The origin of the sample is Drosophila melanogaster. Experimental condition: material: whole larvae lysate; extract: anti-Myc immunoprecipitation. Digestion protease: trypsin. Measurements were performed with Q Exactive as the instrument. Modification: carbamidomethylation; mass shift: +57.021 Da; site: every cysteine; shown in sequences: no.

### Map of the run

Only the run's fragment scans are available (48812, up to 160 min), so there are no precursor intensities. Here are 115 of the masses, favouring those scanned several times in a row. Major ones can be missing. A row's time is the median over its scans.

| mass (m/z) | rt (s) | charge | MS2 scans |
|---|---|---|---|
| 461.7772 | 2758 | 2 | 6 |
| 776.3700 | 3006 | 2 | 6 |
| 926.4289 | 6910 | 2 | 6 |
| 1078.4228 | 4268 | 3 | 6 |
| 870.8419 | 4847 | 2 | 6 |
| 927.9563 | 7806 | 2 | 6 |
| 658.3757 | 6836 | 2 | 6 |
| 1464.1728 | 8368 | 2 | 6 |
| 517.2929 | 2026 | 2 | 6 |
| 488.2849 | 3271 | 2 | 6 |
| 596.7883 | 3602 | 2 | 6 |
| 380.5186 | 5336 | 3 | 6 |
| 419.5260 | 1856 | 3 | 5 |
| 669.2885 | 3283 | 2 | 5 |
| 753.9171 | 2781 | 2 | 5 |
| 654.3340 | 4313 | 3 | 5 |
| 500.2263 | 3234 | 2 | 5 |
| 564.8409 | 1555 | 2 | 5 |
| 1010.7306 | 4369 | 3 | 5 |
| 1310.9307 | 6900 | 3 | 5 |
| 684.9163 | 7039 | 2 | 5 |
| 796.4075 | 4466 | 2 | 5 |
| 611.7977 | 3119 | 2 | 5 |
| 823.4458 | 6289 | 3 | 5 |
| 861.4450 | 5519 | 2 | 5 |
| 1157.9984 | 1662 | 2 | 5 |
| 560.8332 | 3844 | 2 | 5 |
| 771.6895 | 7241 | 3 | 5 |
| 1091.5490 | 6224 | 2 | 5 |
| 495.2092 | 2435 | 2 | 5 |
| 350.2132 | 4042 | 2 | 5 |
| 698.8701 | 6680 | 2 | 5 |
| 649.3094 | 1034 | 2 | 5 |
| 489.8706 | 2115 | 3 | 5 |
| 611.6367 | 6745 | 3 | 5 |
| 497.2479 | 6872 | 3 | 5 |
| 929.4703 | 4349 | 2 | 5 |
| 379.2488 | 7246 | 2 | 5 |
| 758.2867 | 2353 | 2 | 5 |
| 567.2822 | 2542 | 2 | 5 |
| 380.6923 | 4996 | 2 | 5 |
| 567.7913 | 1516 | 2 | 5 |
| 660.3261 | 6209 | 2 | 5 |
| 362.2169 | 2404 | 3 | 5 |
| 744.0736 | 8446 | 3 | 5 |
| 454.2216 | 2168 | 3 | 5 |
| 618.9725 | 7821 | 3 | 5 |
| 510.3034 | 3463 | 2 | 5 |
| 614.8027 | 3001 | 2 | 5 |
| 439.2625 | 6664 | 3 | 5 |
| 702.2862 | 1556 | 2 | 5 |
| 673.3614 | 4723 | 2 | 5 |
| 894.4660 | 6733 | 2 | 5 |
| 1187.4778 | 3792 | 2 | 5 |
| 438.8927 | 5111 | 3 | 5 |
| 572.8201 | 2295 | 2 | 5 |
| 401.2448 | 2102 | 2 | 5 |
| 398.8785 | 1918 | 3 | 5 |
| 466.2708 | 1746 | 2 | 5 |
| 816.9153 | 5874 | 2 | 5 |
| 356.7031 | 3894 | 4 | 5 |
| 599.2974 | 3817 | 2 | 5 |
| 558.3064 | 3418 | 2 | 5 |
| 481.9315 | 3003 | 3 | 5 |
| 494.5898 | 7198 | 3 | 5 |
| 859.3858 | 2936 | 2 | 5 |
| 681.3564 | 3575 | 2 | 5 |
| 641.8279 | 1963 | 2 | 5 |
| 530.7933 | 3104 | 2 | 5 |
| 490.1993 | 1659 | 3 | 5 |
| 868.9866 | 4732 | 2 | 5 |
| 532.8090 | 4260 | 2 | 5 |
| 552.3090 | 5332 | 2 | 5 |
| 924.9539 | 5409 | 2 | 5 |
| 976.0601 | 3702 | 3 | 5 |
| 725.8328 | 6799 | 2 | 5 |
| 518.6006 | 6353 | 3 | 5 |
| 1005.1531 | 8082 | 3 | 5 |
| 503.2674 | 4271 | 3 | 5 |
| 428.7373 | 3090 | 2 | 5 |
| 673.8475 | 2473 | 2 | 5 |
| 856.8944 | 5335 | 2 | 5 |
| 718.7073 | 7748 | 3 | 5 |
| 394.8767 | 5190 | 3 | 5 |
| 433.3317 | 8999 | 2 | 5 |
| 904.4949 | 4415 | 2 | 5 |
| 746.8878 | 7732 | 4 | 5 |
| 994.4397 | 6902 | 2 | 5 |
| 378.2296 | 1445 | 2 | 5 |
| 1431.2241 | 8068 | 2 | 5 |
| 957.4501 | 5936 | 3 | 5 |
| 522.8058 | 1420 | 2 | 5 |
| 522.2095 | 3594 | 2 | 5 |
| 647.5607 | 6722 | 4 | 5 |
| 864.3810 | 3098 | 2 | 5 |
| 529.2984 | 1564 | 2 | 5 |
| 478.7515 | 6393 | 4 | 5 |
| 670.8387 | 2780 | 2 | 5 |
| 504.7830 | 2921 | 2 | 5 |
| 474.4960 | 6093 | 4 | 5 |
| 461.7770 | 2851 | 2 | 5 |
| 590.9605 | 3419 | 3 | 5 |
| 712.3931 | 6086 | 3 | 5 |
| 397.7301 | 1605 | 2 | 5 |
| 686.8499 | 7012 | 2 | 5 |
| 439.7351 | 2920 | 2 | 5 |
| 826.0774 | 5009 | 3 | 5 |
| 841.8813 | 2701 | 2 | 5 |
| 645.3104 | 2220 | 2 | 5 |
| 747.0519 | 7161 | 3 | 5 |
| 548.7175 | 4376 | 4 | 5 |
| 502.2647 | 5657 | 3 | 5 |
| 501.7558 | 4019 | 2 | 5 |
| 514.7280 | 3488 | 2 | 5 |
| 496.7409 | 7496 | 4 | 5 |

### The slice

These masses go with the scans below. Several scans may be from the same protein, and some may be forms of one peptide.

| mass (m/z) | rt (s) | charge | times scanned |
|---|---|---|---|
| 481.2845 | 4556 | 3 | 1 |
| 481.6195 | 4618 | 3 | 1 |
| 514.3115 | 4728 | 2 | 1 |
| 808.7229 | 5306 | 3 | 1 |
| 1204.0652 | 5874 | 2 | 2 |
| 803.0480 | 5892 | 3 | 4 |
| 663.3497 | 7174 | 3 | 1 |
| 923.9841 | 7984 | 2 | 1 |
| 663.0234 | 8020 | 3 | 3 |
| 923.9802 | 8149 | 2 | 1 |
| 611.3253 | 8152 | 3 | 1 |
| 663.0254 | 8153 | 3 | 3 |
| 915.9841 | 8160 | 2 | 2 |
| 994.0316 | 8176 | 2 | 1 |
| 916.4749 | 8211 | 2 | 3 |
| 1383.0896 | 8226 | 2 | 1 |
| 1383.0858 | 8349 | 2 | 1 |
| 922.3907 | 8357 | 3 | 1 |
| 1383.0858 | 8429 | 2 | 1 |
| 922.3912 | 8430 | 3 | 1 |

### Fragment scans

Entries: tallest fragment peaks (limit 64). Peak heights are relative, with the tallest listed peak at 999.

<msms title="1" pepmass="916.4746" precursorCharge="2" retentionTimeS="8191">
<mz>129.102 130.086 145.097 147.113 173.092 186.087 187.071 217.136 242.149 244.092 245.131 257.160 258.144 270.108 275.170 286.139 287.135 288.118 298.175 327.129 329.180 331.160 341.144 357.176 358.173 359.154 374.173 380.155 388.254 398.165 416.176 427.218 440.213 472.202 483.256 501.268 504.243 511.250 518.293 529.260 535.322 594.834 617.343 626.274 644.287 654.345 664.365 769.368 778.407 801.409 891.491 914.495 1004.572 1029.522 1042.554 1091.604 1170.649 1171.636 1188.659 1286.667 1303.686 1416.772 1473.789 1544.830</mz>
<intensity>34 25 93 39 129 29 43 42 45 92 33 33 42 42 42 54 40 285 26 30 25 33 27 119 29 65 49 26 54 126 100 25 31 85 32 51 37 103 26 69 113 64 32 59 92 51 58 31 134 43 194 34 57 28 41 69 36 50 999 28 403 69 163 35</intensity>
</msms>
Annotated peaks: y1 +K at 147.113, y2 +Q at 275.170, y3 +L at 388.254, y4 +F at 535.322, y5 +E at 664.365, y6 +N at 778.407, y7 +L at 891.491, y8 +I at 1004.572, y9 +S at 1091.604, y10 +P at 1188.659, y10^2 at 594.834, y11 +D at 1303.686, y12 +L at 1416.772, y13 +G at 1473.789, y14 +A at 1544.830, b2 +TA at 173.092, b3 +N[Deamidated] at 288.118, b4 +A at 359.154, b5 +G at 416.176, b6 +L at 529.260, b7 +D at 644.287, y1-H2O at 129.102, y1-NH3 at 130.086, y2-H2O at 257.160, y2-NH3 at 258.144, y4-NH3 at 518.293, y10-H2O at 1170.649, y10-NH3 at 1171.636, y11-NH3 at 1286.667, b3-H2O at 270.108, b4-H2O at 341.144, b5-H2O at 398.165, b6-H2O at 511.250, b7-H2O at 626.274, a2 at 145.097, a4 at 331.160, a6 at 501.268, int AN[Deamidated] at 187.071, int LQ at 242.149, int NE at 244.092, int GLD at 286.139, int PSI at 298.175, int LNE at 357.176, int LNEF at 504.243, int PSILNE at 654.345
Putative peptide: TAN[Deamidated]AGLDPSILNEFLQK (very strong)

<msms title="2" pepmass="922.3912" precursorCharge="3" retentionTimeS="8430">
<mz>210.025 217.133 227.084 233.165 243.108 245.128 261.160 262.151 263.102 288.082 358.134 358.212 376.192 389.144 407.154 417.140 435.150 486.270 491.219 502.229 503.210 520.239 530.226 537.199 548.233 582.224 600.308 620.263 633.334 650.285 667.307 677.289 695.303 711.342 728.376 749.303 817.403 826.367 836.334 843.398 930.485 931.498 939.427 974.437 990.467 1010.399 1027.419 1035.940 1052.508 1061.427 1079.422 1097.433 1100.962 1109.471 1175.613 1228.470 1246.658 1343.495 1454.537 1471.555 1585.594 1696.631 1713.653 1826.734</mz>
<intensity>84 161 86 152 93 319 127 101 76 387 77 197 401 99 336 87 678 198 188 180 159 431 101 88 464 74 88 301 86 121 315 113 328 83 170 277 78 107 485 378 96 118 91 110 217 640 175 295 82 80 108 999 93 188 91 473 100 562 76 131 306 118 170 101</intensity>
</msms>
Annotated peaks: y2 +SR at 262.151, y3 +N at 376.192, y4 +D at 491.219, y5 +E at 620.263, y6 +E at 749.303, y7 +S at 836.334, y9 +SS at 1010.399, y10 +S at 1097.433, y11 +M at 1228.470, y12 +D at 1343.495, y13 +Q at 1471.555, y14 +N at 1585.594, y15 +Q at 1713.653, y16 +L at 1826.734, y18^2 +PF at 1035.940, y19^2 +F at 1109.471, b3 +N[Deamidated]GD at 288.082, b4 +F at 435.150, b5 +I at 548.233, b6 +F at 695.303, b8 +PF at 939.427, b9 +L at 1052.508, y10-H2O at 1079.422, y13-NH3 at 1454.537, y15-NH3 at 1696.631, y18-NH3^2 at 1027.419, y19-NH3^2 at 1100.962, b4-H2O at 417.140, b5-H2O at 530.226, b6-H2O at 677.289, a4 at 407.154, a5 at 520.239, a6 at 667.307, int FP-CO at 217.133, int FI-CO at 233.165, int QN at 243.108, int FP at 245.128, int FI at 261.160, int DF at 263.102, int NQD at 358.134, int IFP at 358.212, int PFLQ at 486.270, int PFLQN at 600.308
Putative peptide: N[Deamidated]GDFIFPFLQNQDMSSSSEEDNSR (strong)

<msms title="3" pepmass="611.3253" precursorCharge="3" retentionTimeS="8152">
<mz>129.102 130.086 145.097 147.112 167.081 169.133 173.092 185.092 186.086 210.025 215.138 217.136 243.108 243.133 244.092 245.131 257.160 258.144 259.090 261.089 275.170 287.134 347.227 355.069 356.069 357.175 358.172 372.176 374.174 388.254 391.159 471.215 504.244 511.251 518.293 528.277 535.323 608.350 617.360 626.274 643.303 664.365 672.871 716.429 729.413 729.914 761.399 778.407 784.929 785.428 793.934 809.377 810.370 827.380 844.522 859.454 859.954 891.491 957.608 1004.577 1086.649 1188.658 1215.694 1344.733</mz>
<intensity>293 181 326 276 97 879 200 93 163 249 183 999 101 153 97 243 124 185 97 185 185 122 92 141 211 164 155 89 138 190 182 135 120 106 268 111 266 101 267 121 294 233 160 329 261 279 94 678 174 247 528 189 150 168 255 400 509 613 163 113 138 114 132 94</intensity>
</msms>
Annotated peaks: y1 +K at 147.112, y2 +Q at 275.170, y3 +L at 388.254, y4 +F at 535.323, y5 +E at 664.365, y6 +N at 778.407, y7 +L at 891.491, y8 +I at 1004.577, y10 +PS at 1188.658, b2 +TA at 173.092, b3 +N at 287.134, b4 +A at 358.172, b6 +GL at 528.277, b7 +D at 643.303, b9 +PS at 827.380, y1-H2O at 129.102, y1-NH3 at 130.086, y2-H2O at 257.160, y2-NH3 at 258.144, y4-NH3 at 518.293, b6-NH3 at 511.251, b7-NH3 at 626.274, b9-H2O at 809.377, a2 at 145.097, int NAG at 243.108, int LNE at 357.175, int NEF at 391.159, int LNEF at 504.244
Putative peptide: TANAGLDPSILNEFLQK at M+1 (very strong)

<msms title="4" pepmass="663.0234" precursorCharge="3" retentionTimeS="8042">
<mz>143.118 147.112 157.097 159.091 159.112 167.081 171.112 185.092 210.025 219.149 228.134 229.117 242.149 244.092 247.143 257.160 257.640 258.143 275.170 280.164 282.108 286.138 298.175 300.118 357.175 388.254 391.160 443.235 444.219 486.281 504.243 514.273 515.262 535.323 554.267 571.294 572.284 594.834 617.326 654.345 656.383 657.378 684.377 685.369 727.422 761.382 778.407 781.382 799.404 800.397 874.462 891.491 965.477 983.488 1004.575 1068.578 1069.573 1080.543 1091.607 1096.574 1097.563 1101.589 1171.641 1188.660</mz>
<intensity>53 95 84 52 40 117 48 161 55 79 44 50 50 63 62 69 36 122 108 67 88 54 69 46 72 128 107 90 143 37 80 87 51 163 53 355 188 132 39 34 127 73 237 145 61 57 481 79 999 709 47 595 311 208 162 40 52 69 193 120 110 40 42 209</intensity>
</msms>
Against scan 1, the neutral mass is about 155.11 Da heavier. The peaks in common include that scan's y3, y4, y6, y7, y8, y9, y10 and y10^2. Moved by the same mass: that scan's b3 to 443.235 (b4 here), b4 to 514.273 (b5 here), b5 to 571.294 (b6 here), b6 to 684.377 (b7 here), b7 to 799.404 (b8 here).
Annotated peaks: y1 +K at 147.112, y2 +Q at 275.170, y3 +L at 388.254, y4 +F at 535.323, y6 +NE at 778.407, y7 +L at 891.491, y8 +I at 1004.575, y9 +S at 1091.607, y10 +P at 1188.660, y10^2 at 594.834, b4 at 443.235, b5 +A at 514.273, b5^2 at 257.640, b6 +G at 571.294, b7 +L at 684.377, b8 +D at 799.404, b10 +PS at 983.488, b11 +I at 1096.574, y2-H2O at 257.160, y2-NH3 at 258.143, y6-NH3 at 761.382, y7-NH3 at 874.462, y10-NH3 at 1171.641, b6-NH3 at 554.267, b10-H2O at 965.477, a5 at 486.281, a7 at 656.383, a11 at 1068.578, int GL-CO at 143.118, int PS-CO at 157.097, int PS-H2O at 167.081, int GL at 171.112, int PS at 185.092, int LN at 228.134, int LD at 229.117, int LQ at 242.149, int NE at 244.092, int PSI-H2O at 280.164, int DPS-H2O at 282.108, int GLD at 286.138, int PSI at 298.175, int DPS at 300.118, int LNE at 357.175, int NEF at 391.160, int LNEF at 504.243, int PSILNE at 654.345, a11 13C at 1069.573
Putative peptide: RTANAGLDPSILNEFLQK (very strong)

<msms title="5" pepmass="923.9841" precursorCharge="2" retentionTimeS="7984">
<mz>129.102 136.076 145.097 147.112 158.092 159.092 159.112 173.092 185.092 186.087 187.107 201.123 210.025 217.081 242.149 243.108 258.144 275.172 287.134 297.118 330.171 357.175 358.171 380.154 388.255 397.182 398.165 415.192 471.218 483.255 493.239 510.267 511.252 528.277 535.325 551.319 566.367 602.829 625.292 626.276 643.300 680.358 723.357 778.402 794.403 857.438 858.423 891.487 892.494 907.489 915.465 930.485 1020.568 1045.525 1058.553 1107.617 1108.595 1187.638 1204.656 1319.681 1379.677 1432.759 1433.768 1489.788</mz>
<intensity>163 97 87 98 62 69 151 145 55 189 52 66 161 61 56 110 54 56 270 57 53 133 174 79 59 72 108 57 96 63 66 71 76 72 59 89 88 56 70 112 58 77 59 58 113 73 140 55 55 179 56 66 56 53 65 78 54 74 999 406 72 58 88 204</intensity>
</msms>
Annotated peaks: nothing assigned
Putative peptide: no confident match

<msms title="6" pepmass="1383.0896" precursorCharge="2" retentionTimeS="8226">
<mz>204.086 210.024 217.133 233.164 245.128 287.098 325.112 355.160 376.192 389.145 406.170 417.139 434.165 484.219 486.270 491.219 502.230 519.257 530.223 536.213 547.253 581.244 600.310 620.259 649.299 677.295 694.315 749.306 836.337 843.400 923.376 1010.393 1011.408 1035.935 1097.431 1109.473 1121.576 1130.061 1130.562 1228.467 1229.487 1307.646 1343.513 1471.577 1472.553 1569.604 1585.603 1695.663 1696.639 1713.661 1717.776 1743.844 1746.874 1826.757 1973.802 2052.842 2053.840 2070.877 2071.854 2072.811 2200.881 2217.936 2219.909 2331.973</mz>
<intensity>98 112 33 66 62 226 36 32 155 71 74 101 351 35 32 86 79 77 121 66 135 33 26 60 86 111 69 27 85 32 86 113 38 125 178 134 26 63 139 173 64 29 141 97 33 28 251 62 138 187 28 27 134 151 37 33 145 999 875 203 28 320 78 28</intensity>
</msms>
Annotated peaks: y3 +NSR at 376.192, y4 +D at 491.219, y5 +E at 620.259, y6 +E at 749.306, y7 +S at 836.337, y8 +S at 923.376, y9 +S at 1010.393, y10 +S at 1097.431, y11 +M at 1228.467, y12 +D at 1343.513, y13 +Q at 1471.577, y14 +N at 1585.603, y15 +Q at 1713.661, y16 +L at 1826.757, y17 +F at 1973.802, y18 +P at 2070.877, y18^2 at 1035.935, y19 +F at 2217.936, y19^2 at 1109.473, b3 +NGD at 287.098, b4 +F at 434.165, b5 +I at 547.253, b6 +F at 694.315, y2-NH3 at 245.128, y15-H2O at 1695.663, y15-NH3 at 1696.639, y18-H2O at 2052.842, y18-NH3 at 2053.840, y19-NH3 at 2200.881, b4-NH3 at 417.139, b5-NH3 at 530.223, b6-NH3 at 677.295, a4 at 406.170, a5 at 519.257, int PFLQ at 486.270, int PFLQN at 600.310
Putative peptide: NGDFIFPFLQNQDMSSSSEEDNSR at M+1 (very strong)

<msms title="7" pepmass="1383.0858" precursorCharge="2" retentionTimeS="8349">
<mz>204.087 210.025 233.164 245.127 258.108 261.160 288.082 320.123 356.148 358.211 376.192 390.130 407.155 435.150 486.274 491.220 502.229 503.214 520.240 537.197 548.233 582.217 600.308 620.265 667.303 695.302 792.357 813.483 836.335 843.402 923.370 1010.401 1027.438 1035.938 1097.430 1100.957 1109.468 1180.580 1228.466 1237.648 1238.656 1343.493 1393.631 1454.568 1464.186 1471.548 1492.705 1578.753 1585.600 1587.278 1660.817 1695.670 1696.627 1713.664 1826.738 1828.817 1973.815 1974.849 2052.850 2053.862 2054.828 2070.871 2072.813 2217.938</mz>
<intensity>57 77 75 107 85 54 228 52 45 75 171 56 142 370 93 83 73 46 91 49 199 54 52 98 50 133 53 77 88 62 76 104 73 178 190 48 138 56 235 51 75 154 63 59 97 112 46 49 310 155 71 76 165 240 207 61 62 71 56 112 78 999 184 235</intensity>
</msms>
The same neutral mass as scan 2, in a different charge state. The peaks in common include that scan's y11, y12, y13, y14, y15, y16, y18^2 and y19^2.
Annotated peaks: y3 +NSR at 376.192, y4 +D at 491.220, y5 +E at 620.265, y7 +SE at 836.335, y8 +S at 923.370, y9 +S at 1010.401, y10 +S at 1097.430, y11 +M at 1228.466, y12 +D at 1343.493, y13 +Q at 1471.548, y14 +N at 1585.600, y15 +Q at 1713.664, y16 +L at 1826.738, y17 +F at 1973.815, y18 +P at 2070.871, y18^2 at 1035.938, y19 +F at 2217.938, y19^2 at 1109.468, b3 +N[Deamidated]GD at 288.082, b4 +F at 435.150, b5 +I at 548.233, b6 +F at 695.302, b7 +P at 792.357, b10 +FLQ at 1180.580, y2-NH3 at 245.127, y15-H2O at 1695.670, y15-NH3 at 1696.627, y18-H2O at 2052.850, y18-NH3 at 2053.862, y18-NH3^2 at 1027.438, y19-NH3^2 at 1100.957, a4 at 407.155, a5 at 520.240, a6 at 667.303, int FI-CO at 233.164, int FI at 261.160, int GDF at 320.123, int IFP at 358.211, int PFLQ at 486.274
Putative peptide: N[Deamidated]GDFIFPFLQNQDMSSSSEEDNSR (very strong)

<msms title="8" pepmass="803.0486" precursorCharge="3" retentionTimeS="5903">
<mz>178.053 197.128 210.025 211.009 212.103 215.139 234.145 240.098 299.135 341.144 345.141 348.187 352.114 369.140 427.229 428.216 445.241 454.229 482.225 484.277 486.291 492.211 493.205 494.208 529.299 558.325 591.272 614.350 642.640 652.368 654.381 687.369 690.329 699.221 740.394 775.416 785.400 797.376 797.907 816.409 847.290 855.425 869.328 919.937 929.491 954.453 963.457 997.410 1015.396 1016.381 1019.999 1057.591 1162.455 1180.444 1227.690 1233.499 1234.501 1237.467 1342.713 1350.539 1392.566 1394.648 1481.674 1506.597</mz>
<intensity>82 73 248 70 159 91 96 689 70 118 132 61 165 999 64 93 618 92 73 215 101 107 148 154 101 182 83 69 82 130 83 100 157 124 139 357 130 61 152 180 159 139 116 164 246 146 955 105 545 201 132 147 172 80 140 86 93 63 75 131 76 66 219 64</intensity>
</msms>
Annotated peaks: y2 +SK at 234.145, y3 +N at 348.187, y4 +P at 445.241, y5 +L at 558.325, y6 +E at 687.369, y7 +E at 816.409, y8 +I at 929.491, y9 +K at 1057.591, y9^2 at 529.299, y11 +GI at 1227.690, y11^2 at 614.350, y12 +D at 1342.713, y13^2 +H at 740.394, y14^2 +D at 797.907, y15^2 +D at 855.425, y16^2 +E at 919.937, y17^2 +S at 963.457, y18^2 +I at 1019.999, b2 +[Gln->pyro-Glu]-QQ at 240.098, b3 +E at 369.140, b4 +I at 482.225, b10 at 1180.444, b11 +G at 1237.467, b12 +I at 1350.539, y4-H2O at 427.229, y4-NH3 at 428.216, y17-H2O^2 at 954.453, b3-NH3 at 352.114, a2 at 212.103, a3 at 341.144, a4 at 454.229, p-NH3^3 at 797.376, int PNS at 299.135
Putative peptide: [Gln->pyro-Glu]-QQEISEDDHDGIKIEELPNSK (very strong)

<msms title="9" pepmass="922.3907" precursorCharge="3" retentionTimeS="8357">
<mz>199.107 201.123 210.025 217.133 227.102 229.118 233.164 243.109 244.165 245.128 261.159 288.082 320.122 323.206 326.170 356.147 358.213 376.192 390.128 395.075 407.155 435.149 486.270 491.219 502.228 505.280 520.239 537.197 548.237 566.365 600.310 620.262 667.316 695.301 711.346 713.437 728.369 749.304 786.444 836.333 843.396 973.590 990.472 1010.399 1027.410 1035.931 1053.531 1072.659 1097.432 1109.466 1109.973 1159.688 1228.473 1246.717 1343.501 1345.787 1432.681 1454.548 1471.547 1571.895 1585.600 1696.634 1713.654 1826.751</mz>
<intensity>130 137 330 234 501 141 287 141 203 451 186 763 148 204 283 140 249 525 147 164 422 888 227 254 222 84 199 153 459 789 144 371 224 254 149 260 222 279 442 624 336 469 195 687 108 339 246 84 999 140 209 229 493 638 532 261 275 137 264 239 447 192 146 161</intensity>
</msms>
The same precursor as scan 2. The peaks in common include scan 2's y11, y12, y13, y14, y15, y16, y18^2 and y19^2.
Annotated peaks: y3 +NSR at 376.192, y4 +D at 491.219, y5 +E at 620.262, y6 +E at 749.304, y7 +S at 836.333, y9 +SS at 1010.399, y10 +S at 1097.432, y11 +M at 1228.473, y12 +D at 1343.501, y13 +Q at 1471.547, y14 +N at 1585.600, y15 +Q at 1713.654, y16 +L at 1826.751, y18^2 +PF at 1035.931, y19^2 +F at 1109.466, b3 +N[Deamidated]GD at 288.082, b4 +F at 435.149, b5 +I at 548.237, b6 +F at 695.301, y15-NH3 at 1696.634, y18-NH3^2 at 1027.410, a4 at 407.155, a5 at 520.239, int FP-CO at 217.133, int FI-CO at 233.164, int QN at 243.109, int FP at 245.128, int FI at 261.159, int GDF at 320.122, int IFP at 358.213, int PFLQ at 486.270, int FIFP at 505.280, int PFLQN at 600.310, int PFLQNQ at 728.369, y19^2 13C at 1109.973
Putative peptide: N[Deamidated]GDFIFPFLQNQDMSSSSEEDNSR (moderate)

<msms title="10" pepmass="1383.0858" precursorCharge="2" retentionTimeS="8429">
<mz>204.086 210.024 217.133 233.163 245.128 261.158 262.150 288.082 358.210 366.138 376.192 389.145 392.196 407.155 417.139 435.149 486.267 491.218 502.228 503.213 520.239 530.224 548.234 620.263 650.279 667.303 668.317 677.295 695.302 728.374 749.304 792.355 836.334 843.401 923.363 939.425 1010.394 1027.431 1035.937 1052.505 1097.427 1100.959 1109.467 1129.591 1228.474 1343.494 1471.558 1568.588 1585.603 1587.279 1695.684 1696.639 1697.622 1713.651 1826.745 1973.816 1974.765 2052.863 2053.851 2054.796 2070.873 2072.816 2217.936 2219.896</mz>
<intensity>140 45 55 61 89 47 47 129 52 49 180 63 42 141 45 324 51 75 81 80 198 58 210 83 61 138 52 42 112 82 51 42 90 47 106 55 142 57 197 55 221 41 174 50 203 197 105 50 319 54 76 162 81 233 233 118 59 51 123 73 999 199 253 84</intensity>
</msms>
Same precursor as scan 7. Shared peaks include scan 7's y14, y15, y16, y17, y18, y18^2, y19 and y19^2.
Annotated peaks: y2 +SR at 262.150, y3 +N at 376.192, y4 +D at 491.218, y5 +E at 620.263, y6 +E at 749.304, y7 +S at 836.334, y8 +S at 923.363, y9 +S at 1010.394, y10 +S at 1097.427, y11 +M at 1228.474, y12 +D at 1343.494, y13 +Q at 1471.558, y14 +N at 1585.603, y15 +Q at 1713.651, y16 +L at 1826.745, y17 +F at 1973.816, y18 +P at 2070.873, y18^2 at 1035.937, y19 +F at 2217.936, y19^2 at 1109.467, b3 +N[Deamidated]GD at 288.082, b4 +F at 435.149, b5 +I at 548.234, b6 +F at 695.302, b7 +P at 792.355, b8 +F at 939.425, b9 +L at 1052.505, y2-NH3 at 245.128, y14-NH3 at 1568.588, y15-NH3 at 1696.639, y18-H2O at 2052.863, y18-NH3 at 2053.851, y18-NH3^2 at 1027.431, y19-NH3^2 at 1100.959, b4-H2O at 417.139, b5-H2O at 530.224, b6-H2O at 677.295, a4 at 407.155, a5 at 520.239, a6 at 667.303, int FI-CO at 233.163, int FI at 261.158, int IFP at 358.210, int FPF at 392.196, int PFLQ at 486.267, int PFLQNQ at 728.374
Putative peptide: N[Deamidated]GDFIFPFLQNQDMSSSSEEDNSR (very strong)

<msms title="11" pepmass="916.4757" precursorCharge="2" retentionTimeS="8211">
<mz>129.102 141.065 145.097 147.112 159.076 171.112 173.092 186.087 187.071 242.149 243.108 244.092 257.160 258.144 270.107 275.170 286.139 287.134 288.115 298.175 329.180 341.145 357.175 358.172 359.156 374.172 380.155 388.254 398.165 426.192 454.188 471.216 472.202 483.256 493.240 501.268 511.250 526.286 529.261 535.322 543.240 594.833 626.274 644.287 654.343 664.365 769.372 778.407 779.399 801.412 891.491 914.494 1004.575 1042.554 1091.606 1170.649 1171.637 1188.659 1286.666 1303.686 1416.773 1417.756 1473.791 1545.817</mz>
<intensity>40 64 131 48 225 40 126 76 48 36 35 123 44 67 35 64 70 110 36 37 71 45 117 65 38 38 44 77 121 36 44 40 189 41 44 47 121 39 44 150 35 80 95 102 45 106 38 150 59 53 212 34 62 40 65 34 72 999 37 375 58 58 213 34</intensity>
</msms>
The same precursor as scan 1 and at about the same time. The peaks in common include that scan's y7, y8, y9, y10, y10^2, y11, y12 and y13.
Annotated peaks: y1 +K at 147.112, y2 +Q at 275.170, y3 +L at 388.254, y4 +F at 535.322, y5 +E at 664.365, y6 +N at 778.407, y7 +L at 891.491, y8 +I at 1004.575, y9 +S at 1091.606, y10 +P at 1188.659, y10^2 at 594.833, y11 +D at 1303.686, y12 +L at 1416.773, y13 +G at 1473.791, b2 +TA at 173.092, b3 +N[Deamidated] at 288.115, b4 +A at 359.156, b6 +GL at 529.261, b7 +D at 644.287, y1-H2O at 129.102, y2-H2O at 257.160, y2-NH3 at 258.144, y10-H2O at 1170.649, y10-NH3 at 1171.637, y11-NH3 at 1286.666, b3-H2O at 270.107, b4-H2O at 341.145, b5-H2O at 398.165, b6-H2O at 511.250, b7-H2O at 626.274, a2 at 145.097, a6 at 501.268, int AN[Deamidated]-CO at 159.076, int GL at 171.112, int AN[Deamidated] at 187.071, int LQ at 242.149, int NE at 244.092, int GLD at 286.139, int PSI at 298.175, int LNE at 357.175, int PSILNE at 654.343
Putative peptide: TAN[Deamidated]AGLDPSILNEFLQK (moderate)

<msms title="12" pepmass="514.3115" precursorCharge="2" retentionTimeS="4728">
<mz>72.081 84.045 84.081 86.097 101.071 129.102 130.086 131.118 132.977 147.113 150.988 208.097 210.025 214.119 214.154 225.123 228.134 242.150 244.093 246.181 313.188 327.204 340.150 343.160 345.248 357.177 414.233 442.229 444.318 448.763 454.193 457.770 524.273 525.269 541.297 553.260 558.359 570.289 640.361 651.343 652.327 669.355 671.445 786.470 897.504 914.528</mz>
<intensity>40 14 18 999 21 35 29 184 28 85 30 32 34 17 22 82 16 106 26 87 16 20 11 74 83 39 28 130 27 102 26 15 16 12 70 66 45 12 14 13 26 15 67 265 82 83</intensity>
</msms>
Annotated peaks: y1 +K at 147.113, y2 +V at 246.181, y3 +V at 345.248, y4 +V at 444.318, y5 +N at 558.359, y6 +L at 671.445, y7 +D at 786.470, y8 +Q at 914.528, y8^2 at 457.770, b2 +IQ at 242.150, b3 +D at 357.177, y1-H2O at 129.102, y1-NH3 at 130.086, y8-NH3 at 897.504, y8-H2O^2 at 448.763, b2-NH3 at 225.123, b3-NH3 at 340.150, a2 at 214.154, int NV at 214.119, int LN at 228.134, int QD at 244.093, int NVV at 313.188, int LNV at 327.204, int DLN at 343.160, int DLNV at 442.229, imm V at 72.081, imm Q-NH3 at 84.045, imm K-NH3 at 84.081, imm L/I at 86.097, imm Q at 101.071
Putative peptide: IQDLNVVVK (very strong)

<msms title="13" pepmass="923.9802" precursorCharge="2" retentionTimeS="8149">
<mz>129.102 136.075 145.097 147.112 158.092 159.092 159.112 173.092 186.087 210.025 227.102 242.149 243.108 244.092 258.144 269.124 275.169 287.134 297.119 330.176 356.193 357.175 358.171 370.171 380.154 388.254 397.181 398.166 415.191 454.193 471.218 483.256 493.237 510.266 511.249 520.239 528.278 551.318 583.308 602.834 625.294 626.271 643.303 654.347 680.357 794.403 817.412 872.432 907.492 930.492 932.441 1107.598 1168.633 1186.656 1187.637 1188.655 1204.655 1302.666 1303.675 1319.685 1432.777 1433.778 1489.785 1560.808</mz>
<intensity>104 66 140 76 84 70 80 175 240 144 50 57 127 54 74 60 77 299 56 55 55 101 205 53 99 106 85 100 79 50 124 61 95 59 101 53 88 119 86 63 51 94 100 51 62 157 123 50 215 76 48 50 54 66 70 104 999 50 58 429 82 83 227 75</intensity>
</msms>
Annotated peaks: nothing assigned
Putative peptide: unknown

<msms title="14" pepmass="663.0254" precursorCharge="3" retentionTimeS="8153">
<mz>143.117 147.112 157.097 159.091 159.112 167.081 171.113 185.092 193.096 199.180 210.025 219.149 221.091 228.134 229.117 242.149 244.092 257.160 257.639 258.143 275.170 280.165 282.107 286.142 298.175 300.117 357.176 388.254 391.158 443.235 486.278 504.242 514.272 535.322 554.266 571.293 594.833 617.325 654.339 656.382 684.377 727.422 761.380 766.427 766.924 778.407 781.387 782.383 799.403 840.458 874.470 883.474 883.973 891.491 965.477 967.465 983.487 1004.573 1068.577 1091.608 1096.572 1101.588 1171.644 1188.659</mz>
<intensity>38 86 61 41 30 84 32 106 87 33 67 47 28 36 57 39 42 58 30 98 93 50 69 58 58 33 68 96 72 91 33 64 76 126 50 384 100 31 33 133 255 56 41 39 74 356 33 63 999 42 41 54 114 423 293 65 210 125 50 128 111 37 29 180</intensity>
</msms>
Same precursor as scan 4, but 2 min later. Shared peaks include that scan's y3, y4, y6, y7, y8, y9, y10 and y10^2.
Annotated peaks: y1 +K at 147.112, y2 +Q at 275.170, y3 +L at 388.254, y4 +F at 535.322, y6 +NE at 778.407, y7 +L at 891.491, y8 +I at 1004.573, y9 +S at 1091.608, y10 +P at 1188.659, y10^2 at 594.833, b4 at 443.235, b5 +A at 514.272, b5^2 at 257.639, b6 +G at 571.293, b7 +L at 684.377, b8 +D at 799.403, b10 +PS at 983.487, b11 +I at 1096.572, y2-H2O at 257.160, y2-NH3 at 258.143, y6-NH3 at 761.380, y7-NH3 at 874.470, b6-NH3 at 554.266, b8-H2O at 781.387, b8-NH3 at 782.383, b10-H2O at 965.477, a5 at 486.278, a7 at 656.382, a11 at 1068.577, int GL-CO at 143.117, int PS-CO at 157.097, int PS-H2O at 167.081, int GL at 171.113, int PS at 185.092, int LN at 228.134, int LD at 229.117, int LQ at 242.149, int NE at 244.092, int PSI-H2O at 280.165, int DPS-H2O at 282.107, int PSI at 298.175, int DPS at 300.117, int LNE at 357.176, int NEF at 391.158, int LNEF at 504.242, int PSILNE at 654.339
Putative peptide: RTANAGLDPSILNEFLQK (very strong)

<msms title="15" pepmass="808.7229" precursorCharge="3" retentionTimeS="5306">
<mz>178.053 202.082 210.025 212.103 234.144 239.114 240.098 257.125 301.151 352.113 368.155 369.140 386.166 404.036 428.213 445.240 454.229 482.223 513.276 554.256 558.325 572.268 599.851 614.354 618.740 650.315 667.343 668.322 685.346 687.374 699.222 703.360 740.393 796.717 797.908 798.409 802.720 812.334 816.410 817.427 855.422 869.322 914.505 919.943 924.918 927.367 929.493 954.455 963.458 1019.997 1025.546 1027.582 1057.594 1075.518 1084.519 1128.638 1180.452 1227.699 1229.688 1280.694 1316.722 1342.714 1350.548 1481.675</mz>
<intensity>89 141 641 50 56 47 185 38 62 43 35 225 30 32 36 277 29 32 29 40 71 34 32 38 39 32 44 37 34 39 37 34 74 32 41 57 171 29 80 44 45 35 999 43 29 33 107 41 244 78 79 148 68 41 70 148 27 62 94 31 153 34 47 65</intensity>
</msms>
Relative to scan 8, this peptide measures about 17.02 Da heavier. Shared peaks include that scan's y11^2, y12, y13^2, y14^2, y15^2, y16^2, y17^2 and y18^2. Shifted by that mass: scan 8's b2 to 257.125, b3 to 386.166.
Annotated peaks: y2 +SK at 234.144, y4 +PN at 445.240, y5 +L at 558.325, y6 +E at 687.374, y7 +E at 816.410, y8 +I at 929.493, y9 +K at 1057.594, y11 +GI at 1227.699, y11^2 at 614.354, y12 +D at 1342.714, y13^2 +H at 740.393, y14^2 +D at 797.908, y15^2 +D at 855.422, y16^2 +E at 919.943, y17^2 +S at 963.458, y18^2 +I at 1019.997, y19^2 +E at 1084.519, b2 +QQ at 257.125, b3 +E at 386.166, y4-NH3 at 428.213, y17-H2O^2 at 954.455, y19-H2O^2 at 1075.518, b2-H2O at 239.114, b2-NH3 at 240.098, b3-H2O at 368.155, b3-NH3 at 369.140, b4-NH3 at 482.223, b7-H2O at 812.334, b8-H2O at 927.367, b11-H2O^2 at 618.740, b12-NH3 at 1350.548, b16-H2O^2 at 924.918, p-H2O^3 at 802.720, int NS at 202.082, int PN at 212.103, int ELPN at 454.229, y14^2 13C at 798.409
Putative peptide: QQEISEDDHDGIKIEELPNSK (very strong)

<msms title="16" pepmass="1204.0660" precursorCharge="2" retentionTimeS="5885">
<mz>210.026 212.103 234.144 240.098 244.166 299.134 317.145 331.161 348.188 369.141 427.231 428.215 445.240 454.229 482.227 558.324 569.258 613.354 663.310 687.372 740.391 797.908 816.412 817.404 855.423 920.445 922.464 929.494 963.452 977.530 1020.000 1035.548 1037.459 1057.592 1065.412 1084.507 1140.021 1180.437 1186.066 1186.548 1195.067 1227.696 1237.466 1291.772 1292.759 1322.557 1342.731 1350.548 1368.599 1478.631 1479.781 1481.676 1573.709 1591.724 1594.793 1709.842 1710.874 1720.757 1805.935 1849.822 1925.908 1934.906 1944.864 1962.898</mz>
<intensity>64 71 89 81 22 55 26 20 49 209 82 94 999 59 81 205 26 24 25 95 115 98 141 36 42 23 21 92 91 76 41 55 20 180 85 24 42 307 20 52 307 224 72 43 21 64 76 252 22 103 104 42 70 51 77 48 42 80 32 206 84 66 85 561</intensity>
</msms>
The same neutral mass as scan 8, in a different charge state and at about the same time. Shared peaks include that scan's y9, y11, y12, y13^2, y14^2, y15^2, y17^2 and y18^2.
Annotated peaks: y2 +SK at 234.144, y3 +N at 348.188, y4 +P at 445.240, y5 +L at 558.324, y6 +E at 687.372, y7 +E at 816.412, y8 +I at 929.494, y9 +K at 1057.592, y11 +GI at 1227.696, y12 +D at 1342.731, y13 +H at 1479.781, y13^2 at 740.391, y14 +D at 1594.793, y14^2 at 797.908, y15 +D at 1709.842, y15^2 at 855.423, y17 +SE at 1925.908, y17^2 at 963.452, y18^2 +I at 1020.000, y19^2 +E at 1084.507, b2 +[Gln->pyro-Glu]-QQ at 240.098, b3 +E at 369.141, b4 +I at 482.227, b5 +S at 569.258, b9 at 1065.412, b10 +D at 1180.437, b11 +G at 1237.466, b12 +I at 1350.548, b13 +K at 1478.631, b14 +I at 1591.724, b15 +E at 1720.757, b16 +E at 1849.822, b17 +L at 1962.898, y3-NH3 at 331.161, y4-H2O at 427.231, y4-NH3 at 428.215, b14-H2O at 1573.709, b17-H2O at 1944.864, a2 at 212.103, a4 at 454.229, a12 at 1322.557, a17 at 1934.906, p-H2O^2 at 1195.067, int PNS at 299.134
Putative peptide: [Gln->pyro-Glu]-QQEISEDDHDGIKIEELPNSK (very strong)

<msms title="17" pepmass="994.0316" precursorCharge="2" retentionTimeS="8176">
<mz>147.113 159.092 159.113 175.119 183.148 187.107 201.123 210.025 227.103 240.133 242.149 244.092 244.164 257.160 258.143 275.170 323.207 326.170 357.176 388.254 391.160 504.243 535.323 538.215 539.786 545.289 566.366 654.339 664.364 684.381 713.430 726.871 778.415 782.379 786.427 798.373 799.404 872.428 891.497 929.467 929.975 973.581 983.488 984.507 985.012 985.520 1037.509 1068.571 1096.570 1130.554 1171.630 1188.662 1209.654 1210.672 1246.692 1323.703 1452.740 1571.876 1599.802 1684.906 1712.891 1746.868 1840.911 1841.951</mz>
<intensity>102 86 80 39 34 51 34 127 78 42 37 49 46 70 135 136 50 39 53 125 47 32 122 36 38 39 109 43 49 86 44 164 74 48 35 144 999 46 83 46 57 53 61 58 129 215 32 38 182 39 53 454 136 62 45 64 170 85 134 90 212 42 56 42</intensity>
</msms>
Same neutral mass as scan 4, at another charge, but 2 min later. Shared peaks include scan 4's b11, y1, y2, y3, y4, y6, y7 and y10.
Annotated peaks: y1 +K at 147.113, y2 +Q at 275.170, y3 +L at 388.254, y4 +F at 535.323, y5 +E at 664.364, y6 +N at 778.415, y7 +L at 891.497, y10 +PSI at 1188.662, b7 at 684.381, b8 +D at 799.404, b10 +PS at 983.488, b11 +I at 1096.570, b12 +L at 1209.654, b13 +N at 1323.703, b14 +E at 1452.740, b14^2 at 726.871, b15 +F at 1599.802, b16 +L at 1712.891, y2-H2O at 257.160, y2-NH3 at 258.143, y10-NH3 at 1171.630, b8-NH3 at 782.379, b11-H2O^2 at 539.786, a11 at 1068.571, a16 at 1684.906, p-NH3^2 at 985.520, int SI at 201.123, int LQ at 242.149, int NE at 244.092, int LDP at 326.170, int LNE at 357.176, int NEF at 391.160, int LNEF at 504.243, int PSILNE at 654.339
Putative peptide: RTANAGLDPSILNEFLQK (very strong)

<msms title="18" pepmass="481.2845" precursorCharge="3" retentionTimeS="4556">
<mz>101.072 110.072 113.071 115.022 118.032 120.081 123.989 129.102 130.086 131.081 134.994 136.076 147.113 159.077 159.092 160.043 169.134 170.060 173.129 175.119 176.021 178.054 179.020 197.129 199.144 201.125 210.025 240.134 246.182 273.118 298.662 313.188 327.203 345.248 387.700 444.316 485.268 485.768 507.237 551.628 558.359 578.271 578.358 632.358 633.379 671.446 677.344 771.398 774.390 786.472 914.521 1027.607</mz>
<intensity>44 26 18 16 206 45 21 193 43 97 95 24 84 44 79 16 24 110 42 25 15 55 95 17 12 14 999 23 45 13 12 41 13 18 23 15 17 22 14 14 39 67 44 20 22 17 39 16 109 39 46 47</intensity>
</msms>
Against scan 12, this peptide measures about 414.22 Da heavier. The peaks in common include that scan's y1, y2, y3, y4, y5, y6, y7 and y8. Shifted by that mass: scan 12's b3 to 771.398 (b7 here).
Annotated peaks: y1 +K at 147.113, y2 +V at 246.182, y3 +V at 345.248, y3^2 at 173.129, y4 +V at 444.316, y5 +N at 558.359, y6 +L at 671.446, y7 +D at 786.472, y8 +Q at 914.521, y9 +I at 1027.607, y10^2 +K at 578.358, b2 +AS at 159.077, b7 at 771.398, y1-H2O at 129.102, y1-NH3 at 130.086, y11-H2O^2 at 633.379, a2 at 131.081, int NVV at 313.188, int LNV at 327.203, int KIQD at 485.268, imm Q at 101.072
Putative peptide: ASQKIQDLNVVVK (very strong)

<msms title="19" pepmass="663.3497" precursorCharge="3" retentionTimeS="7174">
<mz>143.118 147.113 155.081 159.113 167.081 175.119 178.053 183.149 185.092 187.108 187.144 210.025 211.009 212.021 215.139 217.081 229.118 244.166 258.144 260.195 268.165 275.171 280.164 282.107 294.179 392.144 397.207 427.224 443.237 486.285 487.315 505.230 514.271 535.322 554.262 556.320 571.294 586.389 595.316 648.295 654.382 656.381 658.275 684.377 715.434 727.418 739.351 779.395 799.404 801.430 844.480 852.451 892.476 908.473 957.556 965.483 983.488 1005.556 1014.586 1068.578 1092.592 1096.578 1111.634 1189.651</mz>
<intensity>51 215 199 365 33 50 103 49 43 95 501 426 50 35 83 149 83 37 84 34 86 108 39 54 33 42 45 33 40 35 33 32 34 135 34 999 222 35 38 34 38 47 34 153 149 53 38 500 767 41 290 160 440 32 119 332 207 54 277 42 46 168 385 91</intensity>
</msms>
Against scan 14, this peptide measures about 0.97 Da heavier. Recurring here: scan 14's b6, b7, b8, b10, b11, y1, y2 and y4. Shifted by that mass: scan 14's y6 to 779.395, y7 to 892.476, y8 to 1005.556, y9 to 1092.592, y10 to 1189.651.
Annotated peaks: y1 +K at 147.113, y2 +Q at 275.171, y4 +FL at 535.322, y4^2 at 268.165, y6 +N[Deamidated]E at 779.395, y7 +L at 892.476, y8 +I at 1005.556, y9 +S at 1092.592, y10 +P at 1189.651, b4 at 443.237, b5 +A at 514.271, b6 +G at 571.294, b7 +L at 684.377, b8 +D at 799.404, b10 +PS at 983.488, b11 +I at 1096.578, y2-NH3 at 258.144, b6-NH3 at 554.262, b10-H2O at 965.483, a7 at 656.381, a11 at 1068.578, int PS-H2O at 167.081, int PS at 185.092, int LD at 229.118, int N[Deamidated]EF at 392.144, int LN[Deamidated]EF at 505.230
Putative peptide: RTANAGLDPSILN[Deamidated]EFLQK (strong)

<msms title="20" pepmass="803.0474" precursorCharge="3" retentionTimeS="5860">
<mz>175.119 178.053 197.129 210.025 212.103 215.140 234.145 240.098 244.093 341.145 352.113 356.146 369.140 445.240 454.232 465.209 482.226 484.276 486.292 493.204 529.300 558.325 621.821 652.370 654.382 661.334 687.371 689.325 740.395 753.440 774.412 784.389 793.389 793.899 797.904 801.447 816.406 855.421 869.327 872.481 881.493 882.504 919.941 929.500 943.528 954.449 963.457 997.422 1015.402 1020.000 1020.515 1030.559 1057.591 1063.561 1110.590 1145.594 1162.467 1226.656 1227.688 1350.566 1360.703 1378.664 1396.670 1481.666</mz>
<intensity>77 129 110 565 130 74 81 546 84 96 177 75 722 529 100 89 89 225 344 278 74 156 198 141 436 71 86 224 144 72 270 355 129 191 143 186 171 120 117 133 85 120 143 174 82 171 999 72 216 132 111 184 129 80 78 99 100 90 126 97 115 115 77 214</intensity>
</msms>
Same neutral mass as scan 16, in a different charge state and at about the same time. Shared peaks include scan 16's y8, y9, y11, y13^2, y14^2, y15^2, y17^2 and y18^2.
Annotated peaks: y2 +SK at 234.145, y4 +PN at 445.240, y5 +L at 558.325, y6 +E at 687.371, y7 +E at 816.406, y8 +I at 929.500, y9 +K at 1057.591, y9^2 at 529.300, y11 +GI at 1227.688, y13^2 +HD at 740.395, y14^2 +D at 797.904, y15^2 +D at 855.421, y16^2 +E at 919.941, y17^2 +S at 963.457, y18^2 +I at 1020.000, b2 +[Gln->pyro-Glu]-QQ at 240.098, b3 +E at 369.140, b4 +I at 482.226, y17-H2O^2 at 954.449, b3-NH3 at 352.113, a2 at 212.103, a3 at 341.145, a4 at 454.232
Putative peptide: [Gln->pyro-Glu]-QQEISEDDHDGIKIEELPNSK (very strong)

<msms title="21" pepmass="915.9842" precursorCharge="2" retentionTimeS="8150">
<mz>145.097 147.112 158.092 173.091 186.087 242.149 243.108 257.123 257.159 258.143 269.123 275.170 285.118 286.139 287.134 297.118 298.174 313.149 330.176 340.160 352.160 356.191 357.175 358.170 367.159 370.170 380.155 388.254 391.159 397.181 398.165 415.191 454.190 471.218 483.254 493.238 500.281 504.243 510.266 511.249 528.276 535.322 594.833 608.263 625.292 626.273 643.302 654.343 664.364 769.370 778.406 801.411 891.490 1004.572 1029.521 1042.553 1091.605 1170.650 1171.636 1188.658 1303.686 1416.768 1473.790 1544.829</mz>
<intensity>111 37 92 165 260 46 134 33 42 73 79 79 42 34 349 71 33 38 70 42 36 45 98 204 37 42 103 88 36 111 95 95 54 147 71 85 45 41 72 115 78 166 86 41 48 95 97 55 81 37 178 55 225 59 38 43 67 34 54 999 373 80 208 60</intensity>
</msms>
Compared with scan 1, this peptide measures about 0.98 Da lighter. Recurring here: scan 1's y8, y9, y10, y10^2, y11, y12, y13 and y14. Shifted by that mass: that scan's b3 to 287.134, b4 to 358.170, b5 to 415.191, b6 to 528.276, b7 to 643.302.
Annotated peaks: y1 +K at 147.112, y2 +Q at 275.170, y3 +L at 388.254, y4 +F at 535.322, y5 +E at 664.364, y6 +N at 778.406, y7 +L at 891.490, y8 +I at 1004.572, y9 +S at 1091.605, y10 +P at 1188.658, y10^2 at 594.833, y11 +D at 1303.686, y12 +L at 1416.768, y13 +G at 1473.790, y14 +A at 1544.829, b2 +TA at 173.091, b3 +N at 287.134, b4 +A at 358.170, b5 +G at 415.191, b6 +L at 528.276, b7 +D at 643.302, y2-H2O at 257.159, y2-NH3 at 258.143, y10-H2O at 1170.650, y10-NH3 at 1171.636, b3-H2O at 269.123, b4-H2O at 340.160, b5-H2O at 397.181, b5-NH3 at 398.165, b6-H2O at 510.266, b6-NH3 at 511.249, b7-H2O at 625.292, b7-NH3 at 626.273, a2 at 145.097, a4 at 330.176, a6 at 500.281, int AN-CO at 158.092, int AN at 186.087, int LQ at 242.149, int NAG at 243.108, int ANA at 257.123, int GLD at 286.139, int PSI at 298.174, int NAGL at 356.191, int LNE at 357.175, int NEF at 391.159, int LNEF at 504.243, int PSILNE at 654.343
Putative peptide: TANAGLDPSILNEFLQK (very strong)

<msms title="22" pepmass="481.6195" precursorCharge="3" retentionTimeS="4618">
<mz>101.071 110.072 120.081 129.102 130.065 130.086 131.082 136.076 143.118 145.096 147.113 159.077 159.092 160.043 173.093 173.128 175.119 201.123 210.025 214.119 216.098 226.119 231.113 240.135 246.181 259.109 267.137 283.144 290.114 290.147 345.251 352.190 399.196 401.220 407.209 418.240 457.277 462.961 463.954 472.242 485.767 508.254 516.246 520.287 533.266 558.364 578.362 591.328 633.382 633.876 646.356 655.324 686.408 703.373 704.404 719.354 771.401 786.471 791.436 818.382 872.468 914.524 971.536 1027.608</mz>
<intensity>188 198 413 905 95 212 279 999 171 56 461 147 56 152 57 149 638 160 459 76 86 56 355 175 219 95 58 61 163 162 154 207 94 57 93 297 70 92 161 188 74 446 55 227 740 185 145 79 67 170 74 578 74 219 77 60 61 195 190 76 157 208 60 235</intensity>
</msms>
Annotated peaks: y1 +K at 147.113, y2 +V at 246.181, y3 +V at 345.251, y3^2 at 173.128, y5 +NV at 558.364, y7 +DL at 786.471, y8 +Q at 914.524, y9 +I at 1027.608, y10^2 +K at 578.362, b2 +AS at 159.077, b7 at 771.401, y1-H2O at 129.102, y1-NH3 at 130.086, y11-H2O^2 at 633.382, y11-NH3^2 at 633.876, a2 at 131.082, int SQKI at 457.277, imm Q at 101.071
Putative peptide: ASQKIQDLNVVVK at M+1 (very strong)

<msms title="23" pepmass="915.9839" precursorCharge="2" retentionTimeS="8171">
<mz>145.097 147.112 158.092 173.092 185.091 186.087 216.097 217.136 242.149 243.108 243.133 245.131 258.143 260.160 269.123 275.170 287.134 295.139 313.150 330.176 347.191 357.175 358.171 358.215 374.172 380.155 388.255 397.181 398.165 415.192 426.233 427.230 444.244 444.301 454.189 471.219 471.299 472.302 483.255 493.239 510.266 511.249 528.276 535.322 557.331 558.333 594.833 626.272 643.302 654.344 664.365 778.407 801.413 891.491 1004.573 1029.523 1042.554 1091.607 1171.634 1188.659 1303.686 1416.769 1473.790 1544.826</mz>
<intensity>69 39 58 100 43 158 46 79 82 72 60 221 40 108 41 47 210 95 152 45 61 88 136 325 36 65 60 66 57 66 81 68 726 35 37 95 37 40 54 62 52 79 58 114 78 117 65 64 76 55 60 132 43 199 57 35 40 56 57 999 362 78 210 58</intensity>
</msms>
The same precursor as scan 21 and at about the same time. Recurring here: that scan's y8, y9, y10, y10^2, y11, y12, y13 and y14.
Annotated peaks: y1 +K at 147.112, y2 +Q at 275.170, y3 +L at 388.255, y4 +F at 535.322, y5 +E at 664.365, y6 +N at 778.407, y7 +L at 891.491, y8 +I at 1004.573, y9 +S at 1091.607, y10 +P at 1188.659, y10^2 at 594.833, y11 +D at 1303.686, y12 +L at 1416.769, y13 +G at 1473.790, y14 +A at 1544.826, b2 +TA at 173.092, b3 +N at 287.134, b4 +A at 358.171, b5 +G at 415.192, b6 +L at 528.276, b7 +D at 643.302, y2-NH3 at 258.143, y10-NH3 at 1171.634, b3-H2O at 269.123, b5-H2O at 397.181, b5-NH3 at 398.165, b6-H2O at 510.266, b6-NH3 at 511.249, b7-NH3 at 626.272, a2 at 145.097, a4 at 330.176, int AN-CO at 158.092, int PS at 185.091, int AN at 186.087, int LQ at 242.149, int NAG at 243.108, int LNE at 357.175, int PSILNE at 654.344
Putative peptide: TANAGLDPSILNEFLQK (very strong)

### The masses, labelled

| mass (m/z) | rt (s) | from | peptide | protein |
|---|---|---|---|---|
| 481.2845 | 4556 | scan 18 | ASQKIQDLNVVVK | smo |
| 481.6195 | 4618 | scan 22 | ASQKIQDLNVVVK at M+1 | smo |
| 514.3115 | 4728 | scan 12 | IQDLNVVVK | smo |
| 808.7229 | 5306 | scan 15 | QQEISEDDHDGIKIEELPNSK | smo |
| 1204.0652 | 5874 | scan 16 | [Gln->pyro-Glu]-QQEISEDDHDGIKIEELPNSK | smo |
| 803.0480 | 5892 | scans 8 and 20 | [Gln->pyro-Glu]-QQEISEDDHDGIKIEELPNSK | smo |
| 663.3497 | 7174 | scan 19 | RTANAGLDPSILN[Deamidated]EFLQK | smo |
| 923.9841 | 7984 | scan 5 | unassigned | - |
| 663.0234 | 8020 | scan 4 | RTANAGLDPSILNEFLQK | smo |
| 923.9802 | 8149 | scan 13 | unassigned | - |
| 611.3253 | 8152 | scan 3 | TANAGLDPSILNEFLQK at M+1 | smo |
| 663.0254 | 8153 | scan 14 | RTANAGLDPSILNEFLQK | smo |
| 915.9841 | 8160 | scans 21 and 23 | TANAGLDPSILNEFLQK | smo |
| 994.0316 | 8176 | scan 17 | RTANAGLDPSILNEFLQK | smo |
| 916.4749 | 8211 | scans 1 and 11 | TAN[Deamidated]AGLDPSILNEFLQK | smo |
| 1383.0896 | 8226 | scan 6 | NGDFIFPFLQNQDMSSSSEEDNSR at M+1 | smo |
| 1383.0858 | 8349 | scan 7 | N[Deamidated]GDFIFPFLQNQDMSSSSEEDNSR | smo |
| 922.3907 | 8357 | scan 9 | N[Deamidated]GDFIFPFLQNQDMSSSSEEDNSR (uncertain) | smo, if the peptide is right |
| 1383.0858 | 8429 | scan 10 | N[Deamidated]GDFIFPFLQNQDMSSSSEEDNSR | smo |
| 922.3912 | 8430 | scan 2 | N[Deamidated]GDFIFPFLQNQDMSSSSEEDNSR | smo |

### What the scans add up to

- Scans 1, 2, 3, 4, 6, 7, 8, 10, 12, 14, 15, 16, 17, 18, 19, 20, 21, 22 and 23: 6 peptides of Protein smoothened (smo, P91682). These scans cover residues 784-859 of its 1036 residues. Scans 9 and 11 may belong here too.